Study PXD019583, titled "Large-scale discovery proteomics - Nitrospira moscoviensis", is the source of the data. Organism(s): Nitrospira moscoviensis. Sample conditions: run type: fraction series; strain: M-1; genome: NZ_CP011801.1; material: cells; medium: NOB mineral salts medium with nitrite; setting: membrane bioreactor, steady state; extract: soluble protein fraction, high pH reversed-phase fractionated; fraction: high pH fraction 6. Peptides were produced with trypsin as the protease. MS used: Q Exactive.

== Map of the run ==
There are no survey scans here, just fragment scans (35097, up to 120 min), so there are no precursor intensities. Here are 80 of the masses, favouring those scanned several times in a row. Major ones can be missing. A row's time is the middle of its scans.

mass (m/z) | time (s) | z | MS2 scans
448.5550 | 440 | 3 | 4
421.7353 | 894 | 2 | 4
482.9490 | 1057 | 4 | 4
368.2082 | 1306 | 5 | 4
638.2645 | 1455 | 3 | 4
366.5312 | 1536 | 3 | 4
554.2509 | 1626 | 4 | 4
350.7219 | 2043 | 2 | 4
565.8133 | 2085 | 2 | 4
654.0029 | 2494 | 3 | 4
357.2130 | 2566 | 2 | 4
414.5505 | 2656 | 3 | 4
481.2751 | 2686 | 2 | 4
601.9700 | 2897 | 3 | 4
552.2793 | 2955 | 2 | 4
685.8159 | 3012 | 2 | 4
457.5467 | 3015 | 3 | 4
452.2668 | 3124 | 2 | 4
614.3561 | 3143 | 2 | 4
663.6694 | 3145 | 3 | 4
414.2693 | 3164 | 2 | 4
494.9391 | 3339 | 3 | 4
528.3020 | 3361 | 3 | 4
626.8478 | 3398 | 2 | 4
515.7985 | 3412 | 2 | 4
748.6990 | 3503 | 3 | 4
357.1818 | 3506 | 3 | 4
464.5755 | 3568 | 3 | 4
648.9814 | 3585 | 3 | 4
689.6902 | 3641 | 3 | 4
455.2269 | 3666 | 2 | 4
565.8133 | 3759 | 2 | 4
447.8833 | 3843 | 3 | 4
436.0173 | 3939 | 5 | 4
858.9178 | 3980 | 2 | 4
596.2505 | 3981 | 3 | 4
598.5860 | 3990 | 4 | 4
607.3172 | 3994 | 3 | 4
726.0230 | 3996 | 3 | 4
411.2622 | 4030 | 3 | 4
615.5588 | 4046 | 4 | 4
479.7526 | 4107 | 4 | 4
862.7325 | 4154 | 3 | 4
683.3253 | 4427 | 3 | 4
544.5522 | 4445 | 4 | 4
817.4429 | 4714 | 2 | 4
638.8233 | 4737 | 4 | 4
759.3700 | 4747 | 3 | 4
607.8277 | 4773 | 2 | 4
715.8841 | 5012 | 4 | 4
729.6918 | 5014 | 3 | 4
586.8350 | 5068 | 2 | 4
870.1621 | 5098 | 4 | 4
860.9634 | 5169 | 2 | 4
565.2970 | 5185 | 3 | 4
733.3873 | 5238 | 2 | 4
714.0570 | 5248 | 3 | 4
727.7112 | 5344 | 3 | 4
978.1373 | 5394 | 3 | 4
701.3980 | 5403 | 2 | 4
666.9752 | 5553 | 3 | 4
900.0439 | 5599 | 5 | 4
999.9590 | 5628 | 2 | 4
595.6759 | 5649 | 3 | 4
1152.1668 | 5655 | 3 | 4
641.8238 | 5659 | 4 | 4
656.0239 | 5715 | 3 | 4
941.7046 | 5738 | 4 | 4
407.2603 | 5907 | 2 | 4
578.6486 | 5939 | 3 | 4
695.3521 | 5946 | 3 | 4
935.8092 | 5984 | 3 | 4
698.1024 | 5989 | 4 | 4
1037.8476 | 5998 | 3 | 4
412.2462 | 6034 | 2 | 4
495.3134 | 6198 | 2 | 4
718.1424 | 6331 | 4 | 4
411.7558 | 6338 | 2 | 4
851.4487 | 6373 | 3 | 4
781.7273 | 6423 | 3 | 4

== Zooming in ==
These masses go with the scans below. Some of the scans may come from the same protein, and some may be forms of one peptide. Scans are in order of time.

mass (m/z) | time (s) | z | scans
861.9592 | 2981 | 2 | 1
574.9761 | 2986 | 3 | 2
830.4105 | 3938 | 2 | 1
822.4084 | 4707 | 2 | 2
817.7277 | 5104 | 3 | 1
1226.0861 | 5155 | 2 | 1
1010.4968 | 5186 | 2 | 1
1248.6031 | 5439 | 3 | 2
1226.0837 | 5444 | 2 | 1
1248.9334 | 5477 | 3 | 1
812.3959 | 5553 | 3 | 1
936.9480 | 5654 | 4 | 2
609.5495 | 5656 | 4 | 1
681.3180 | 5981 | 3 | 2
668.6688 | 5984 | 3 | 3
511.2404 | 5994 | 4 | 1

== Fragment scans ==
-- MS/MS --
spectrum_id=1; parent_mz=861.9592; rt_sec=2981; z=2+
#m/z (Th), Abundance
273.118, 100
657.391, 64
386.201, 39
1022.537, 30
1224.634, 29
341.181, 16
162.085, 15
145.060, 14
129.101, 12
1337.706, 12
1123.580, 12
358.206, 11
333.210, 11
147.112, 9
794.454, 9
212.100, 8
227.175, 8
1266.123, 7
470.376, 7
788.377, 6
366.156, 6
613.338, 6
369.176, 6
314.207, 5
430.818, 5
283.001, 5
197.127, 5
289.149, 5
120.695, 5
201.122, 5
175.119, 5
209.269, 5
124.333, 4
Fragment matches: y1-H2O at 129.101, b2 at 145.060, y1 at 147.112, int(IS) at 201.122, int(PN) at 212.100, int(LI) at 227.175, b3 at 273.118, y3 at 333.210, a4 at 358.206, int(PMH) at 366.156, b4-NH3 at 369.176, b4 at 386.201, y6 at 657.391, y7 at 794.454, y9 at 1022.537, y10 at 1123.580, y11 at 1224.634, y12 at 1337.706
Candidates:
  SGQLITTPMHPNISVK | near certain, 99%

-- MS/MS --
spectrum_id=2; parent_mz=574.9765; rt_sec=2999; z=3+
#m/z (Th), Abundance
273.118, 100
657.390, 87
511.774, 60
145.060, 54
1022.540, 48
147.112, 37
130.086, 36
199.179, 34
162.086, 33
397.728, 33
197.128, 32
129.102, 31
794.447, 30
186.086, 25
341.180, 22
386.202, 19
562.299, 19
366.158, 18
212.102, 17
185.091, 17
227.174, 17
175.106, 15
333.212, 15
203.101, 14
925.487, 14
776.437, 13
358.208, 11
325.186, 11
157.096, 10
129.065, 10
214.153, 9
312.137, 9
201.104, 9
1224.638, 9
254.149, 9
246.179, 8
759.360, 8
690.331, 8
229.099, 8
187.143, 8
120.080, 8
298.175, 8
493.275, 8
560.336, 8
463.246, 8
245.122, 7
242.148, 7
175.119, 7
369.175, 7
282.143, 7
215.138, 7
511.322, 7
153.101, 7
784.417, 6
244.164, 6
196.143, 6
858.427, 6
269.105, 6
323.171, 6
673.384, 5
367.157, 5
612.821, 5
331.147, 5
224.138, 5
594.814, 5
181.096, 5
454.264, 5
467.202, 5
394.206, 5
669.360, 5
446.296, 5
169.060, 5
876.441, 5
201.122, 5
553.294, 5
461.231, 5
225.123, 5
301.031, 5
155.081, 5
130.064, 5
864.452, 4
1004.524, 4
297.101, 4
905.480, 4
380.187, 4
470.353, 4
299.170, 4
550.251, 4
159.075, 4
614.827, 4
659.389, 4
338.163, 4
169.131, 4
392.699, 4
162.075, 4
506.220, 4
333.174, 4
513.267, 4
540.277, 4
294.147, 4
Same neutral mass as scan 1, in a different charge state and at about the same time. Recurring here: that scan's b3, b4, y1, y3, y6, y7, y9 and y11.
Fragment matches: y1-H2O at 129.102, y1-NH3 at 130.086, b2 at 145.060, y1 at 147.112, int(TT-CO) at 175.106, int(TT-H2O) at 185.091, int(GQ) at 186.086, int(LI-CO) at 199.179, int(PM-CO) at 201.104, int(IS) at 201.122, int(TT) at 203.101, int(PN) at 212.102, int(QL-CO) at 214.153, y4-NH3++ at 215.138, int(LI) at 227.174, int(PM) at 229.099, int(QL) at 242.148, a3 at 245.122, y2 at 246.179, int(MH) at 269.105, b3 at 273.118, int(GQL) at 299.170, int(PNI) at 325.186, y3 at 333.212, a4 at 358.208, int(PMH) at 366.158, b4-NH3 at 369.175, b4 at 386.202, y7++ at 397.728, y4 at 446.296, y8++ at 463.246, int(TPMH) at 467.202, y9++ at 511.774, y10-H2O++ at 553.294, y5 at 560.336, y10++ at 562.299, y11++ at 612.821, y6 at 657.390, y12++ at 669.360, y7-H2O at 776.437, y7 at 794.447, y8 at 925.487, y9-H2O at 1004.524, y9 at 1022.540, y11 at 1224.638
Candidates:
  SGQLITTPMHPNISVK | near certain, 99%

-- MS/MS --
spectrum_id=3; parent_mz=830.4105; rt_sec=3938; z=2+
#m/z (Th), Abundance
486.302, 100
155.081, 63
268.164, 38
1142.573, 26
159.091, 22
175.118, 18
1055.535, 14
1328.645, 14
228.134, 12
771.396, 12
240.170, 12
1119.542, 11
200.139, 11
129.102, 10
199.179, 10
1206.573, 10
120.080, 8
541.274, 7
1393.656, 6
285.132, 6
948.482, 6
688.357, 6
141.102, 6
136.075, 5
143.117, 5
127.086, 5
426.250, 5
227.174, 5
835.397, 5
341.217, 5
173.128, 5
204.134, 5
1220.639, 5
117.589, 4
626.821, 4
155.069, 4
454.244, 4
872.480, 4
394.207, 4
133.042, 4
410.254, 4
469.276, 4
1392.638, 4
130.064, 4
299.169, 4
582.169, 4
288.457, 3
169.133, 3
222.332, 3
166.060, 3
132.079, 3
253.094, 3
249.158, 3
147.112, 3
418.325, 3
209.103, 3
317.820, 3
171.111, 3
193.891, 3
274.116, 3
Fragment matches: a2 at 127.086, int(GI-CO) at 143.117, b2 at 155.081, imm. W at 159.091, int(GI) at 171.111, y1 at 175.118, int(NI-CO) at 200.139, int(NI) at 228.134, a3 at 240.170, b3 at 268.164, int(WS) at 274.116, a4 at 426.250, b4 at 454.244, y4-NH3 at 469.276, y4 at 486.302, b5 at 541.274, y6 at 688.357, y7-CH4SO at 771.396, y7 at 835.397, y8 at 948.482, y10 at 1119.542, y11-CH4SO at 1142.573, y11 at 1206.573, y12-CH4SO at 1328.645, y12 at 1392.638
Candidates:
  PGIWSGNIM[Oxidation]SDPTLR | near certain, 99%

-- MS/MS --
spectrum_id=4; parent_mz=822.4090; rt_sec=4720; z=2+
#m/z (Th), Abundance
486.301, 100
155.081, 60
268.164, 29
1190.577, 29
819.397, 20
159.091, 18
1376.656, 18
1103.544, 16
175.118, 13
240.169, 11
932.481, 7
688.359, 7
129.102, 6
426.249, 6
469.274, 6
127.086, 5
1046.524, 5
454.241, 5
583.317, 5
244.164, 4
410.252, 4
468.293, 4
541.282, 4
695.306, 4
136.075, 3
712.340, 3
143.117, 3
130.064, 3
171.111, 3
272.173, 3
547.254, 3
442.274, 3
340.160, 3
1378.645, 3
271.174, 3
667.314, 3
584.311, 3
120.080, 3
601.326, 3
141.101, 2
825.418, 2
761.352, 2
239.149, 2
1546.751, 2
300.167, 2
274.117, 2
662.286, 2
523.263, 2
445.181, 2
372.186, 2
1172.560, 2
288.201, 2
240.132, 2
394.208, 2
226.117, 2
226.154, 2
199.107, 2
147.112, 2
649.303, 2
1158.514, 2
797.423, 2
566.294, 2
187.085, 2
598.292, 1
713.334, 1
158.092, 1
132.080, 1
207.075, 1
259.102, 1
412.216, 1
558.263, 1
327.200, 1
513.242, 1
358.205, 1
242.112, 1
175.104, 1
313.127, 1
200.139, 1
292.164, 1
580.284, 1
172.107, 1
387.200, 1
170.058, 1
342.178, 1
Relative to scan 3, this peptide measures about 16.00 Da lighter. The peaks in common include scan 3's b2, b3, b4, y1, y4 and y6. Moved by the same mass: that scan's y7 to 819.397, y8 to 932.481, y10 to 1103.544, y11 to 1190.577, y12 to 1376.656.
Fragment matches: a2 at 127.086, int(GI-CO) at 143.117, b2 at 155.081, y1-NH3 at 158.092, imm. W at 159.091, int(GI) at 171.111, y1 at 175.118, int(PT) at 199.107, a3 at 240.169, int(SGN) at 259.102, b3 at 268.164, y2-NH3 at 271.174, int(IW-CO) at 272.173, int(WS) at 274.117, y2 at 288.201, int(IW) at 300.167, int(SGNI) at 372.186, int(IWS) at 387.200, a4 at 426.249, int(WSGN) at 445.181, b4 at 454.241, y4-H2O at 468.293, y4-NH3 at 469.274, y4 at 486.301, b5-H2O at 523.263, b6-H2O at 580.284, y5-H2O at 583.317, b6 at 598.292, y5 at 601.326, y6 at 688.359, b7-NH3 at 695.306, b7 at 712.340, a8 at 797.423, y7 at 819.397, b8 at 825.418, y8 at 932.481, y9 at 1046.524, y10 at 1103.544, b11 at 1158.514, y11-H2O at 1172.560, y11 at 1190.577, y12 at 1376.656, y14 at 1546.751
Candidates:
  PGIWSGNIMSDPTLR | near certain, 99%

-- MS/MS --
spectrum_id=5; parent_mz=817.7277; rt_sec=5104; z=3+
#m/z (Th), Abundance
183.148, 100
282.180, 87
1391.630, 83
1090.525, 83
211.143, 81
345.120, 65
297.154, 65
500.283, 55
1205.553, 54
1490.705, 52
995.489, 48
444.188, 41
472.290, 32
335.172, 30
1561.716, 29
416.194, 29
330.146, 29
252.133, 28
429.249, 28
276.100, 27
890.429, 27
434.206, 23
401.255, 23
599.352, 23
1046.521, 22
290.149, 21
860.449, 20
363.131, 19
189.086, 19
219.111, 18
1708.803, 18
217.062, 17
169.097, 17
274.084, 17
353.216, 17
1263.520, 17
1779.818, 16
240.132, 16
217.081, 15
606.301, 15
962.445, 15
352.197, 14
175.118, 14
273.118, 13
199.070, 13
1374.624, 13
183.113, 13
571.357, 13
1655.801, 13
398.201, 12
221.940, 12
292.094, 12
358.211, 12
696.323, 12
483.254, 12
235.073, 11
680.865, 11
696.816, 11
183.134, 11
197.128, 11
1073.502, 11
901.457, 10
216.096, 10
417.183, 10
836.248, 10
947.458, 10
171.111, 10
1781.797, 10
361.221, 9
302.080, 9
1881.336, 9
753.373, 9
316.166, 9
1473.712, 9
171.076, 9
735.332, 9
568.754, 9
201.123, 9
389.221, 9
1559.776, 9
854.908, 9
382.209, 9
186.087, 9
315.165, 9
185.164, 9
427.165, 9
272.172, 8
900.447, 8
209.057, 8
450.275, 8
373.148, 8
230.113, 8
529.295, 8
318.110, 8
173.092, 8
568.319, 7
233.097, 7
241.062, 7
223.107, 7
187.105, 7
Fragment matches: int(GM[Oxidation]S-H2O) at 274.084, b3 at 276.100, int(PIA) at 282.180, int(AFA) at 290.149, int(GM[Oxidation]S) at 292.094, y3 at 335.172, b4-H2O at 345.120, b4 at 363.131, b5-CH4SO at 398.201, int(PIAF) at 429.249, b5-H2O at 444.188, int(PIAFA) at 500.283, int(PIAFAV) at 599.352, y5 at 606.301, y12++ at 696.323, y6 at 735.332, y15++ at 854.908, b9 at 890.429, y18++ at 995.489, y10-NH3 at 1073.502, y10 at 1090.525, y11 at 1205.553, y12-NH3 at 1374.624, y12 at 1391.630, y13 at 1490.705, y14 at 1561.716, y15 at 1708.803, y16 at 1779.818
Candidates:
  AGM[Oxidation]SVPIAFAVWDGANIERN[Deamidated]GMK | near certain, 98%

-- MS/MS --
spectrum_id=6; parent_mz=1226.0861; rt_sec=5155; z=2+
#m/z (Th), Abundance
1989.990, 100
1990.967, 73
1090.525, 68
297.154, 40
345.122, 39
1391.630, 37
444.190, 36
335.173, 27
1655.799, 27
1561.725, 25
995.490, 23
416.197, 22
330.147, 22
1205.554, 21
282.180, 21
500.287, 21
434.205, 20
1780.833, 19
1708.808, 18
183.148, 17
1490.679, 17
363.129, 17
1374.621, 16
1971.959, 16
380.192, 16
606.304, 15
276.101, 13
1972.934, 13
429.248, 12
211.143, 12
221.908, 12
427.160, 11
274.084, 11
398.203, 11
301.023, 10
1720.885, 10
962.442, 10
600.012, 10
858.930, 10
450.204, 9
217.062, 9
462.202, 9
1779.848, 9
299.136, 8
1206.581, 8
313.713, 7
The same neutral mass as scan 5, in a different charge state. The peaks in common include that scan's y10, y11, y12, y13, y14, y15, y16 and y18++.
Fragment matches: int(PI-CO) at 183.148, int(PI) at 211.143, b3 at 276.101, int(PIA) at 282.180, b4-CH4SO at 299.136, y3 at 335.173, b4-H2O at 345.122, b4 at 363.129, b5-CH4SO at 398.203, int(PIAF) at 429.248, a5 at 434.205, b5-H2O at 444.190, y4 at 450.204, b5 at 462.202, int(PIAFA) at 500.287, y5 at 606.304, y18++ at 995.490, y10 at 1090.525, y11 at 1205.554, y12-NH3 at 1374.621, y12 at 1391.630, y13 at 1490.679, y14 at 1561.725, y15 at 1708.808, y16 at 1779.848, y18-H2O at 1971.959, y18-NH3 at 1972.934, y18 at 1989.990
Candidates:
  AGM[Oxidation]SVPIAFAVWDGANIERN[Deamidated]GMK | near certain, 98%

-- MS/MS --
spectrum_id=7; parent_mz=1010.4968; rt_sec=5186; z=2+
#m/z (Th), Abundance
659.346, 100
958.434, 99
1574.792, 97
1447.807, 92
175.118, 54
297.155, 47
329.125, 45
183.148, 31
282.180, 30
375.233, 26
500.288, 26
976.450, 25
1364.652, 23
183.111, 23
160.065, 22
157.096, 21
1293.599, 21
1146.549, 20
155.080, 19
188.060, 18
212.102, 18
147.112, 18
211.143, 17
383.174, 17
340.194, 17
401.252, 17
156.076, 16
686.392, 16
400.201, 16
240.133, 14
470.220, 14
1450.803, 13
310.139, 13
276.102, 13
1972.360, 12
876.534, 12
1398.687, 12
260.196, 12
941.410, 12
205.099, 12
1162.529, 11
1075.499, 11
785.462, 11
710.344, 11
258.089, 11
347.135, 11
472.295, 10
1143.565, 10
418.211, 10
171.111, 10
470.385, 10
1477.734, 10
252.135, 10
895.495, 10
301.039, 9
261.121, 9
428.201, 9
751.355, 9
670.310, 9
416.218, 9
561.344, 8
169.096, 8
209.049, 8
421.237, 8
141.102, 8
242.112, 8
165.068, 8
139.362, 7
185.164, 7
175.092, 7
Fragment matches: y1 at 175.118, int(GMS-H2O) at 258.089, int(GMS) at 276.102, int(PIA) at 282.180, b4-H2O at 329.125, b4 at 347.135, b5-H2O at 428.201, int(PIAFA) at 500.288, y6 at 659.346, y8-H2O at 958.434, y8 at 976.450, y9 at 1075.499, y10 at 1146.549, y11 at 1293.599, y12 at 1364.652, y13 at 1477.734, y14 at 1574.792
Candidates:
  AGMSVPIAFAVW[Oxidation]DGANIER | likely, 75%

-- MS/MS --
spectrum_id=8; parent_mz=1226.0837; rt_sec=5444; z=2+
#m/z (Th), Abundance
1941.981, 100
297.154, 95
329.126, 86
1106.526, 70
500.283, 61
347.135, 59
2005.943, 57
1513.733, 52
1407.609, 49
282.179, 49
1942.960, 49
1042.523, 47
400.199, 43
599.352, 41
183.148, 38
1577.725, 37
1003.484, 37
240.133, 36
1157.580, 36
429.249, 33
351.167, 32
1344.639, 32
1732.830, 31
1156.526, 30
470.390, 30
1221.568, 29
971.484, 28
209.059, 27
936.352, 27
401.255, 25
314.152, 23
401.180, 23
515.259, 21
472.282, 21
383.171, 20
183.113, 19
Fragment matches: int(PIA) at 282.179, b4-H2O at 329.126, b4 at 347.135, y3 at 351.167, int(VWD) at 401.180, int(PIAF) at 429.249, int(PIAFA) at 500.283, int(PIAFAV) at 599.352, y18-CH4SO++ at 971.484, y18++ at 1003.484, y10-CH4SO at 1042.523, y10 at 1106.526, y11 at 1221.568, y12 at 1407.609, y14-CH4SO at 1513.733, y14 at 1577.725, y18 at 2005.943
Candidates:
  AGMSVPIAFAVWDGANIERN[Deamidated]GM[Oxidation]K | very likely, 90%

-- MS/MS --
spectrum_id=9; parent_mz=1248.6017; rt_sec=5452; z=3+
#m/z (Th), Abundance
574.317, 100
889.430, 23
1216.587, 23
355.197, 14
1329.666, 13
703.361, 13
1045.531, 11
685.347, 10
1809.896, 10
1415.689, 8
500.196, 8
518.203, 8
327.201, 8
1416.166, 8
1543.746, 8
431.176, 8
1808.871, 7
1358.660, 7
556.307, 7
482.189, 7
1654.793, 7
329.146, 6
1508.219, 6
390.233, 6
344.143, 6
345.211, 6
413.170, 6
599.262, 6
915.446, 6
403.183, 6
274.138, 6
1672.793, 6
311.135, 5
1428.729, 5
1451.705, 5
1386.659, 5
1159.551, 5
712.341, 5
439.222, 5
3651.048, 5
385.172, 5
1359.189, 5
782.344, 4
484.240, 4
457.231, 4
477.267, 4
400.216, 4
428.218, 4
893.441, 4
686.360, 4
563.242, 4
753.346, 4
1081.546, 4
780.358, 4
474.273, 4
Fragment matches: b3 at 274.138, int(PSGS) at 329.146, int(VED) at 344.143, b4-H2O at 355.197, y4 at 390.233, int(SSVE) at 403.183, int(SVED) at 431.176, y5 at 477.267, b5-H2O at 484.240, y6-H2O at 556.307, y6 at 574.317, b6-H2O at 599.262, y7-H2O at 685.347, y7 at 703.361, b7-H2O at 712.341, y8 at 889.430, b9 at 915.446, y10 at 1045.531, y11 at 1159.551, y12 at 1216.587, y13 at 1329.666, y14 at 1428.729, y15 at 1543.746, y16-NH3 at 1654.793, y17 at 1808.871
Candidates:
  VSSVEDLNANGFSTLTTQAHQDVIGNGVWEPSGSVK | very likely, 90%

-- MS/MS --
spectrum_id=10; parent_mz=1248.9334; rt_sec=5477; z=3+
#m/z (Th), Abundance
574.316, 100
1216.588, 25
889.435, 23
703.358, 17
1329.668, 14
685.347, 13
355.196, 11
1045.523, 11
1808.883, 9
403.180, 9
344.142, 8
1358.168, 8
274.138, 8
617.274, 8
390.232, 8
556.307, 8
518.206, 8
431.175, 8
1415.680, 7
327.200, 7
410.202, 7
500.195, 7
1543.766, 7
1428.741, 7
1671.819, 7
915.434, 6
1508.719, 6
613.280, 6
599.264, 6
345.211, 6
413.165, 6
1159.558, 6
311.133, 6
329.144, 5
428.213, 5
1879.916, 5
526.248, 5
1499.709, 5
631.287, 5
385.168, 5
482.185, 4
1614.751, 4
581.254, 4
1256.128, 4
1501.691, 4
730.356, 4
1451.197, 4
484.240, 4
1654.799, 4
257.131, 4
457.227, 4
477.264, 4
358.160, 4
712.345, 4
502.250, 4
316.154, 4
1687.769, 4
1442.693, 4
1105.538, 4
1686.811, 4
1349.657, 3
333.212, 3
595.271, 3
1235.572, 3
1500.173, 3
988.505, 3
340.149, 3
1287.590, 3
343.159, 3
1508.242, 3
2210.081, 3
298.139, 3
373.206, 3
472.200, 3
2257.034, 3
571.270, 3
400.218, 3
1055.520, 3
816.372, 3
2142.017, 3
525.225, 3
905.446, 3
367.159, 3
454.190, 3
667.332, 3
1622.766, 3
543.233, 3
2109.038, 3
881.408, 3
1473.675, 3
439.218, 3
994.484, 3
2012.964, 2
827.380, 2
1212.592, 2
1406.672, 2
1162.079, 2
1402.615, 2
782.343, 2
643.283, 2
Relative to scan 9, the neutral mass is about 1.00 Da heavier. Recurring here: that scan's y8, y10, y11, y12, y13, y14, y15 and y17.
Fragment matches: b3 at 274.138, int(PSGS) at 329.144, y3 at 333.212, int(EDL-H2O) at 340.149, int(DLN) at 343.159, int(VED) at 344.142, a4 at 345.211, b4-H2O at 355.196, int(EDL) at 358.160, b4 at 373.206, y4 at 390.232, int(SSVE) at 403.180, int(PSGSV) at 428.213, int(SVED) at 431.175, int(VEDL) at 457.227, int(EDLN) at 472.200, y5 at 477.264, b5-H2O at 484.240, b5 at 502.250, y6-H2O at 556.307, y6 at 574.316, b6-H2O at 599.264, b6 at 617.274, y7-H2O at 685.347, y7 at 703.358, b7-H2O at 712.345, b7 at 730.356, b8-NH3 at 827.380, y8 at 889.435, b9 at 915.434, y9 at 988.505, y10 at 1045.523, y21++ at 1105.538, y11 at 1159.558, y22++ at 1162.079, y12 at 1216.588, y24++ at 1256.128, y13 at 1329.668, y26-NH3++ at 1349.657, y26++ at 1358.168, y27-H2O++ at 1406.672, y27++ at 1415.680, y14 at 1428.741, y28-NH3++ at 1442.693, y28++ at 1451.197, y29-NH3++ at 1499.709, y15 at 1543.766, y16-NH3 at 1654.799, y16 at 1671.819, y17 at 1808.883, y18 at 1879.916, y20 at 2109.038, y21 at 2210.081
Candidates:
  VSSVEDLNAN[Deamidated]GFSTLTTQAHQDVIGNGVWEPSGSVK | near certain, 98%

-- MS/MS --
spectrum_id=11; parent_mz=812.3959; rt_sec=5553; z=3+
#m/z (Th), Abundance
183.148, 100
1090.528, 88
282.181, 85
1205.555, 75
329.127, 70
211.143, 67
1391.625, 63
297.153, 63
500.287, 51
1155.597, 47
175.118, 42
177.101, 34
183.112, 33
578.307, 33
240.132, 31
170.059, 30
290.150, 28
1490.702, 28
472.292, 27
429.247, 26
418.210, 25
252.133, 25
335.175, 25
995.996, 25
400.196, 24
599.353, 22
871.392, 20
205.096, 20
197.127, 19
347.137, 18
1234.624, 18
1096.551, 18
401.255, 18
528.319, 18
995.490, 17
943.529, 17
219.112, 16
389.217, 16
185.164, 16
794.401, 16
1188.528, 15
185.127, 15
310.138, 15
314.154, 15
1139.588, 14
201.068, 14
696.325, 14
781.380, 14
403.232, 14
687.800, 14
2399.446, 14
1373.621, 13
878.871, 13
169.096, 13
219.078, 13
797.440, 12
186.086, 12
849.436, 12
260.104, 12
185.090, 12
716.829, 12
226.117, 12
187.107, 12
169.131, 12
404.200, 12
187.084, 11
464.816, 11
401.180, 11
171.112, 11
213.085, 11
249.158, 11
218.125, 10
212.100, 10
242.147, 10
Relative to scan 8, this peptide measures about 15.99 Da lighter. Shared peaks include scan 8's b4. Moved by the same mass, divided by the ion's charge: that scan's y3 to 335.175, y10 to 1090.528, y11 to 1205.555, y12 to 1391.625, y18++ to 995.490.
Fragment matches: b3 at 260.104, int(PIA) at 282.181, int(AFA) at 290.150, b4-H2O at 329.127, y3 at 335.175, b4 at 347.137, int(AFAV) at 389.217, int(VWD) at 401.180, int(IAFA) at 403.232, int(PIAF) at 429.247, int(PIAFA) at 500.287, int(PIAFAV) at 599.353, y12-NH3++ at 687.800, y12++ at 696.325, y14++ at 781.380, y18++ at 995.490, y18++ iso1 at 995.996, y10 at 1090.528, y11-NH3 at 1188.528, y11 at 1205.555, y12-H2O at 1373.621, y12 at 1391.625, y13 at 1490.702
Candidates:
  AGMSVPIAFAVWDGANIERN[Deamidated]GMK | likely, 80%
  AGMSVPIAFAVWDGAN[Deamidated]IERNGMK | long shot, 5%

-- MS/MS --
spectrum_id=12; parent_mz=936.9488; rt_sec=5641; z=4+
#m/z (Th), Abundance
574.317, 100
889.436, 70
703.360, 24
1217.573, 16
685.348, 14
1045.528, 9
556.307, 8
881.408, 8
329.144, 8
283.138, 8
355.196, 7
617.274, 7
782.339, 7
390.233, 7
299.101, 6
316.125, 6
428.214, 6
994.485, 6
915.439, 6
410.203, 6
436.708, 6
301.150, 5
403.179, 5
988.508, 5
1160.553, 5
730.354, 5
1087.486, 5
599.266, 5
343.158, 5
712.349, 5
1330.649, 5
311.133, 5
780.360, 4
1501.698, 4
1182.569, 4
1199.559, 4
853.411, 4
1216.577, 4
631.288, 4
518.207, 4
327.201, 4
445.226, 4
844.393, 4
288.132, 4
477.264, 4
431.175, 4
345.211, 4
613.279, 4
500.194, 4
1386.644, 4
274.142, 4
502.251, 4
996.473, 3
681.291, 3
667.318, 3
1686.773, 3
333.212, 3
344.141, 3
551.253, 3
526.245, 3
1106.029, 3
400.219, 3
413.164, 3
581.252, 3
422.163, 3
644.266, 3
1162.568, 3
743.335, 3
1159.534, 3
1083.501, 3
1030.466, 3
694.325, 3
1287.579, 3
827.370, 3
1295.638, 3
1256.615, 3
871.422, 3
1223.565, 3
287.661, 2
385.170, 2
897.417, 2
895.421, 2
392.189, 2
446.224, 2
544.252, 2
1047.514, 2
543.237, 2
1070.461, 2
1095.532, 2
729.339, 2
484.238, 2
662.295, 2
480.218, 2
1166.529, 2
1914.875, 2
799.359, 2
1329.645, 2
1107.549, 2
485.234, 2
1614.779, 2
Same neutral mass as scan 10, in a different charge state, but 3 min later. A modification may sit on another residue here, which would move the fragments between the two sites. Recurring here: that scan's y3, y4, y5, y6, y7, y8, y9 and y10.
Fragment matches: b3 at 274.142, int(TQA-H2O) at 283.138, y6++ at 287.661, int(WE-CO) at 288.132, int(TQA) at 301.150, int(WE) at 316.125, int(GN[Deamidated]GV) at 329.144, y3 at 333.212, int(DLN) at 343.158, int(VED) at 344.141, b4-H2O at 355.196, y4 at 390.233, int(SSVE) at 403.179, int(PSGSV) at 428.214, int(SVED) at 431.175, y8-NH3++ at 436.708, y8++ at 445.226, y5 at 477.264, int(HQDV) at 480.218, b5-H2O at 484.238, b5 at 502.251, y6-H2O at 556.307, y6 at 574.317, b6-H2O at 599.266, b6 at 617.274, y7-H2O at 685.348, y7 at 703.360, b7-H2O at 712.349, b7 at 730.354, b8-NH3 at 827.370, b8 at 844.393, y8-H2O at 871.422, y8 at 889.436, b9-H2O at 897.417, b9 at 915.439, y9 at 988.508, y19-NH3++ at 996.473, y10 at 1045.528, y21++ at 1106.029, y11 at 1160.553, y22++ at 1162.568, y12-H2O at 1199.559, y12 at 1217.573, y24++ at 1256.615, y13 at 1330.649
Candidates:
  VSSVEDLNANGFSTLTTQAHQDVIGN[Deamidated]GVWEPSGSVK | near certain, 98%

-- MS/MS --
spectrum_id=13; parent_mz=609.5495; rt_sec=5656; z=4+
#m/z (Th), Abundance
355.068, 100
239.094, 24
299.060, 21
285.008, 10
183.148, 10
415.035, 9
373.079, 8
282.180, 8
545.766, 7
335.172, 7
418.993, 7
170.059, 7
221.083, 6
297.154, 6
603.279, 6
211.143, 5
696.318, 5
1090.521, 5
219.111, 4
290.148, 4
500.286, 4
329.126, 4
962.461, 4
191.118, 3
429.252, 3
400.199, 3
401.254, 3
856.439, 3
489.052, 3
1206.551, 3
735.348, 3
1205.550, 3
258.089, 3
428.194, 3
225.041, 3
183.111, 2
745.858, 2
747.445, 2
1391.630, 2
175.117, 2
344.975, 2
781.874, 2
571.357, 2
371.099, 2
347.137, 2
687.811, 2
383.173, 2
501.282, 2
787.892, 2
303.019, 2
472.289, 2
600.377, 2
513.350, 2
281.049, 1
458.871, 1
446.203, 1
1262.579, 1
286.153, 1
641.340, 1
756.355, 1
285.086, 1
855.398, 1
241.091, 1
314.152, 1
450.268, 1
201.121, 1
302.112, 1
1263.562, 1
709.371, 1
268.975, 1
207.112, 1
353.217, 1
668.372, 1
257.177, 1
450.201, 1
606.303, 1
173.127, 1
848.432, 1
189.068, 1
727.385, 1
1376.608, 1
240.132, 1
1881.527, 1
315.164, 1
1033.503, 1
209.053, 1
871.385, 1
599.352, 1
Relative to scan 8, the neutral mass is about 15.98 Da lighter. The peaks in common include that scan's b4. Moved by the same mass: scan 8's y10 to 1090.521, y12 to 1391.630.
Fragment matches: b4-H2O at 329.126, y3 at 335.172, b4 at 347.137, b5-H2O at 428.194, b5 at 446.203, y4 at 450.201, y10++ at 545.766, y11++ at 603.279, y5 at 606.303, y12-NH3++ at 687.811, y12++ at 696.318, b8-H2O at 709.371, b8 at 727.385, y6 at 735.348, y13++ at 745.858, y7 at 848.432, b9-H2O at 856.439, y8 at 962.461, y9 at 1033.503, y10 at 1090.521, y11 at 1205.550, y11 iso1 at 1206.551, y12 at 1391.630
Candidates:
  AGMSVPIAFAVWDGANIERN[Deamidated]GMK | near certain, 98%

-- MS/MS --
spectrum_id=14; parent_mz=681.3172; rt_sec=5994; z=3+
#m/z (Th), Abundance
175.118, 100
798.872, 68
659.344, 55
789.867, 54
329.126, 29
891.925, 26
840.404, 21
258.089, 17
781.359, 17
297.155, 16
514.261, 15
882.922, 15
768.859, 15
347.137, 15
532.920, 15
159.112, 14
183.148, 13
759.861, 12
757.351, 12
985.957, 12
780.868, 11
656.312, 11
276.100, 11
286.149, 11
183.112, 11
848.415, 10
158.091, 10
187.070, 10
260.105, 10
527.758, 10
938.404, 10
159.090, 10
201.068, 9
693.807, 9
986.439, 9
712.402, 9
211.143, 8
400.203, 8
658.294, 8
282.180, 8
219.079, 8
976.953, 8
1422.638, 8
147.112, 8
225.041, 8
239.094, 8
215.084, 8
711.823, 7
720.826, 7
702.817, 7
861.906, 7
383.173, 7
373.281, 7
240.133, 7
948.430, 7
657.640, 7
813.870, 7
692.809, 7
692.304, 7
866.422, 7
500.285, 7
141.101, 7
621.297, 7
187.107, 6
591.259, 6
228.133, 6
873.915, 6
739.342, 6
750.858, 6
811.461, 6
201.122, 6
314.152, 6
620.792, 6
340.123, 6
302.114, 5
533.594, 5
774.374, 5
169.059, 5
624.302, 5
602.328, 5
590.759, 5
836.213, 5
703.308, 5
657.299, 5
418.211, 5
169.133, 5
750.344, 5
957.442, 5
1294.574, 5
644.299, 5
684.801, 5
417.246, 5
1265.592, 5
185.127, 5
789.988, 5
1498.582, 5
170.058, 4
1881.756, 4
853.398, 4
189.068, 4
Fragment matches: y1-NH3 at 158.091, imm. W at 159.090, int(SV-CO) at 159.112, y1 at 175.118, int(PI-CO) at 183.148, int(IA) at 185.127, int(SV) at 187.107, int(GM) at 189.068, int(MS-H2O) at 201.068, int(PI) at 211.143, int(MS) at 219.079, int(NI) at 228.133, int(GMS-H2O) at 258.089, b3 at 260.105, int(GMS) at 276.100, int(PIA) at 282.180, y2-H2O at 286.149, b4-H2O at 329.126, b4 at 347.137, y3 at 417.246, int(PIAFA) at 500.285, y4-NH3 at 514.261, y5 at 602.328, y18+++ at 657.640, y11++ at 658.294, y6 at 659.344, y12-H2O++ at 684.801, y12++ at 693.807, y13++ at 750.344, y14-H2O++ at 789.867, y14++ at 798.872, y15++ at 848.415, y16-H2O++ at 882.922, y16++ at 891.925, y17-H2O++ at 948.430, y17++ at 957.442, y18-H2O++ at 976.953, y18++ at 985.957, b14-H2O at 1422.638
Candidates:
  AGMSVPIAFAVWDGANIER plus a calcium ion in place of two protons (+37.947 Da), site not determined | very likely, 90%

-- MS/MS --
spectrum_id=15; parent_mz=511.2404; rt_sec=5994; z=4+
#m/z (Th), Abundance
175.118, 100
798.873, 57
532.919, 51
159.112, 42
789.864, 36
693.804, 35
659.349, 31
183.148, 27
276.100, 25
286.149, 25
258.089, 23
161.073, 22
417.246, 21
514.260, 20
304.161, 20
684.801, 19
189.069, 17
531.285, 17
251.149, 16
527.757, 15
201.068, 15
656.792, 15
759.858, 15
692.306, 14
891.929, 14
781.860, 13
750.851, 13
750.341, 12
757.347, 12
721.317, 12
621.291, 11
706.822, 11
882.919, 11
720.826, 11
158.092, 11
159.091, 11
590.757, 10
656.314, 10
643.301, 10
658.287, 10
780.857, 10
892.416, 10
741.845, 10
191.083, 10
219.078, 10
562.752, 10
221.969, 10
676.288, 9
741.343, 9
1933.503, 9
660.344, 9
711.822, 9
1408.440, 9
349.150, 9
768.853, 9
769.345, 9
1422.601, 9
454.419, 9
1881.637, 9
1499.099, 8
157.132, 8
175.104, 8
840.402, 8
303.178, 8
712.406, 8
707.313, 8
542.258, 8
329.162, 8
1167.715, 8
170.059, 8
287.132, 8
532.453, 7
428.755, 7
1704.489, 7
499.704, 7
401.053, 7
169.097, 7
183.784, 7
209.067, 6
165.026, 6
Same neutral mass as scan 14, in a different charge state and at about the same time. Shared peaks include that scan's y1, y3, y6, y11++, y12++, y13++, y14++ and y16++.
Fragment matches: y1-NH3 at 158.092, imm. W at 159.091, int(GM-CO) at 161.073, y1 at 175.118, int(GM) at 189.069, int(MS-CO) at 191.083, int(MS-H2O) at 201.068, int(MS) at 219.078, int(GMS-H2O) at 258.089, int(GMS) at 276.100, y2-H2O at 286.149, y2-NH3 at 287.132, y2 at 304.161, y3 at 417.246, y8++ at 499.704, y4-NH3 at 514.260, y4 at 531.285, y11++ at 658.287, y6 at 659.349, y12-H2O++ at 684.801, y12++ at 693.804, y13-H2O++ at 741.343, y13-NH3++ at 741.845, y13++ at 750.341, y14-H2O++ at 789.864, y14++ at 798.873, y16-H2O++ at 882.919, y16++ at 891.929, b14-H2O at 1422.601
Candidates:
  AGMSVPIAFAVWDGANIER, carrying a calcium ion in place of two protons (+37.947 Da) at an undetermined site | very likely, 90%

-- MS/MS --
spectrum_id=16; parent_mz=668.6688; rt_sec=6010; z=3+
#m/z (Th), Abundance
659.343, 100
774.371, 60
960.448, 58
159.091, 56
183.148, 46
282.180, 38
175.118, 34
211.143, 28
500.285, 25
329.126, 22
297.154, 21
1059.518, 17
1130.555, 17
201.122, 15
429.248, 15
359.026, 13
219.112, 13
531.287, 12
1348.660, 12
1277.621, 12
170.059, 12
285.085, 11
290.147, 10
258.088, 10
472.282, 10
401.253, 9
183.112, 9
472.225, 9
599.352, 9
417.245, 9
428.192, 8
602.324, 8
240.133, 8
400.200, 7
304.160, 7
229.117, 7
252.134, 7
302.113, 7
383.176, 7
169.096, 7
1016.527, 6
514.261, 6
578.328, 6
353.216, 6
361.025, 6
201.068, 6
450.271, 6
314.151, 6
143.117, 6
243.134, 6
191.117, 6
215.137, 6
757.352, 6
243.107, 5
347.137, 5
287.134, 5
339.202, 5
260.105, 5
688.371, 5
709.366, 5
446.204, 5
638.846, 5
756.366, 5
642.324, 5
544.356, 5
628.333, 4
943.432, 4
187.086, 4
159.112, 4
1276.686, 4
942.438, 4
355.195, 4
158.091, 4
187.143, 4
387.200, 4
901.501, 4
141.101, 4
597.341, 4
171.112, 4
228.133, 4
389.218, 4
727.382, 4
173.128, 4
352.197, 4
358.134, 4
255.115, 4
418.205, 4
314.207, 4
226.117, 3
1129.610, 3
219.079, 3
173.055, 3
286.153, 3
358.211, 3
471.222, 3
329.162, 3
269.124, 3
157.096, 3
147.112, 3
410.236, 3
Compared with scan 14, this peptide measures about 37.95 Da lighter. Shared peaks include that scan's b3, b4, y1, y3, y5 and y6.
Fragment matches: int(AV-CO) at 143.117, y1-NH3 at 158.091, imm. W at 159.091, int(AV) at 171.112, int(DG) at 173.055, y1 at 175.118, int(PI-CO) at 183.148, int(AF-CO) at 191.117, int(MS-H2O) at 201.068, int(PI) at 211.143, int(IE-CO) at 215.137, int(MS) at 219.079, int(AF) at 219.112, int(NI) at 228.133, int(GAN) at 243.107, int(IE) at 243.134, b3 at 260.105, int(PIA) at 282.180, y2-H2O at 286.153, y2-NH3 at 287.134, int(AFA) at 290.147, int(WD) at 302.113, y2 at 304.160, b4-H2O at 329.126, b4 at 347.137, int(DGAN) at 358.134, int(AFAV) at 389.218, y3 at 417.245, b5-H2O at 428.192, int(PIAF) at 429.248, b5 at 446.204, int(PIAFA) at 500.285, y4-NH3 at 514.261, y4 at 531.287, int(PIAFAV) at 599.352, y5 at 602.324, y6-NH3 at 642.324, y6 at 659.343, b8-H2O at 709.366, b8 at 727.382, y7-H2O at 756.366, y7-NH3 at 757.352, y7 at 774.371, y8-H2O at 942.438, y8-NH3 at 943.432, y8 at 960.448, y9 at 1059.518, y10 at 1130.555, y11 at 1277.621, y12 at 1348.660
Candidates:
  AGMSVPIAFAVWDGANIER | near certain, 99%

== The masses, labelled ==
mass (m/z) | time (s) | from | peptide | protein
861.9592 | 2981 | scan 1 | SGQLITTPMHPNISVK | Putative Nitrite oxidoreductase, membrane subunit (A0A0K2GGE5)
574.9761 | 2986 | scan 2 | SGQLITTPMHPNISVK | Putative Nitrite oxidoreductase, membrane subunit (A0A0K2GGE5)
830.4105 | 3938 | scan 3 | PGIWSGNIM[Oxidation]SDPTLR | Putative Nitrite oxidoreductase, membrane subunit (A0A0K2GGE5)
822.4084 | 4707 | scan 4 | PGIWSGNIMSDPTLR | Putative Nitrite oxidoreductase, membrane subunit (A0A0K2GGE5)
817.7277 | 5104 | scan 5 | AGM[Oxidation]SVPIAFAVWDGANIERN[Deamidated]GMK | Putative Nitrite oxidoreductase, membrane subunit (A0A0K2GGE5)
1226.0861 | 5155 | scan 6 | AGM[Oxidation]SVPIAFAVWDGANIERN[Deamidated]GMK | Putative Nitrite oxidoreductase, membrane subunit (A0A0K2GGE5)
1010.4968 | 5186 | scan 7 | AGMSVPIAFAVW[Oxidation]DGANIER (uncertain) | Putative Nitrite oxidoreductase, membrane subunit (A0A0K2GGE5), if the peptide is right
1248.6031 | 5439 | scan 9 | VSSVEDLNANGFSTLTTQAHQDVIGNGVWEPSGSVK | Putative Nitrite oxidoreductase, membrane subunit (A0A0K2GGE5)
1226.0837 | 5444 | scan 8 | AGMSVPIAFAVWDGANIERN[Deamidated]GM[Oxidation]K | Putative Nitrite oxidoreductase, membrane subunit (A0A0K2GGE5)
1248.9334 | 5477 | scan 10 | VSSVEDLNAN[Deamidated]GFSTLTTQAHQDVIGNGVWEPSGSVK | Putative Nitrite oxidoreductase, membrane subunit (A0A0K2GGE5)
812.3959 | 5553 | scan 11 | AGMSVPIAFAVWDGANIERN[Deamidated]GMK (site uncertain) | Putative Nitrite oxidoreductase, membrane subunit (A0A0K2GGE5)
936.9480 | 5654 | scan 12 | VSSVEDLNANGFSTLTTQAHQDVIGN[Deamidated]GVWEPSGSVK | Putative Nitrite oxidoreductase, membrane subunit (A0A0K2GGE5)
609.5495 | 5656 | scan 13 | AGMSVPIAFAVWDGANIERN[Deamidated]GMK | Putative Nitrite oxidoreductase, membrane subunit (A0A0K2GGE5)
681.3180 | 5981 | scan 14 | AGMSVPIAFAVWDGANIER and a calcium ion in place of two protons (+37.947 Da), position not fixed by the fragments | Putative Nitrite oxidoreductase, membrane subunit (A0A0K2GGE5)
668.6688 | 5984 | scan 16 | AGMSVPIAFAVWDGANIER | Putative Nitrite oxidoreductase, membrane subunit (A0A0K2GGE5)
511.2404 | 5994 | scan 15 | AGMSVPIAFAVWDGANIER plus a calcium ion in place of two protons (+37.947 Da), site not determined | Putative Nitrite oxidoreductase, membrane subunit (A0A0K2GGE5)

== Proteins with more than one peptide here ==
- Scans 1, 2, 3, 4, 5, 6, 8, 9, 10, 11, 12, 13, 14, 15 and 16: 5 peptides of Putative Nitrite oxidoreductase, membrane subunit (NITMOv2_3624, A0A0K2GGE5). These scans cover residues 70-85, 205-255 and 284-306 of its 316 residues. Scan 7 may belong here too.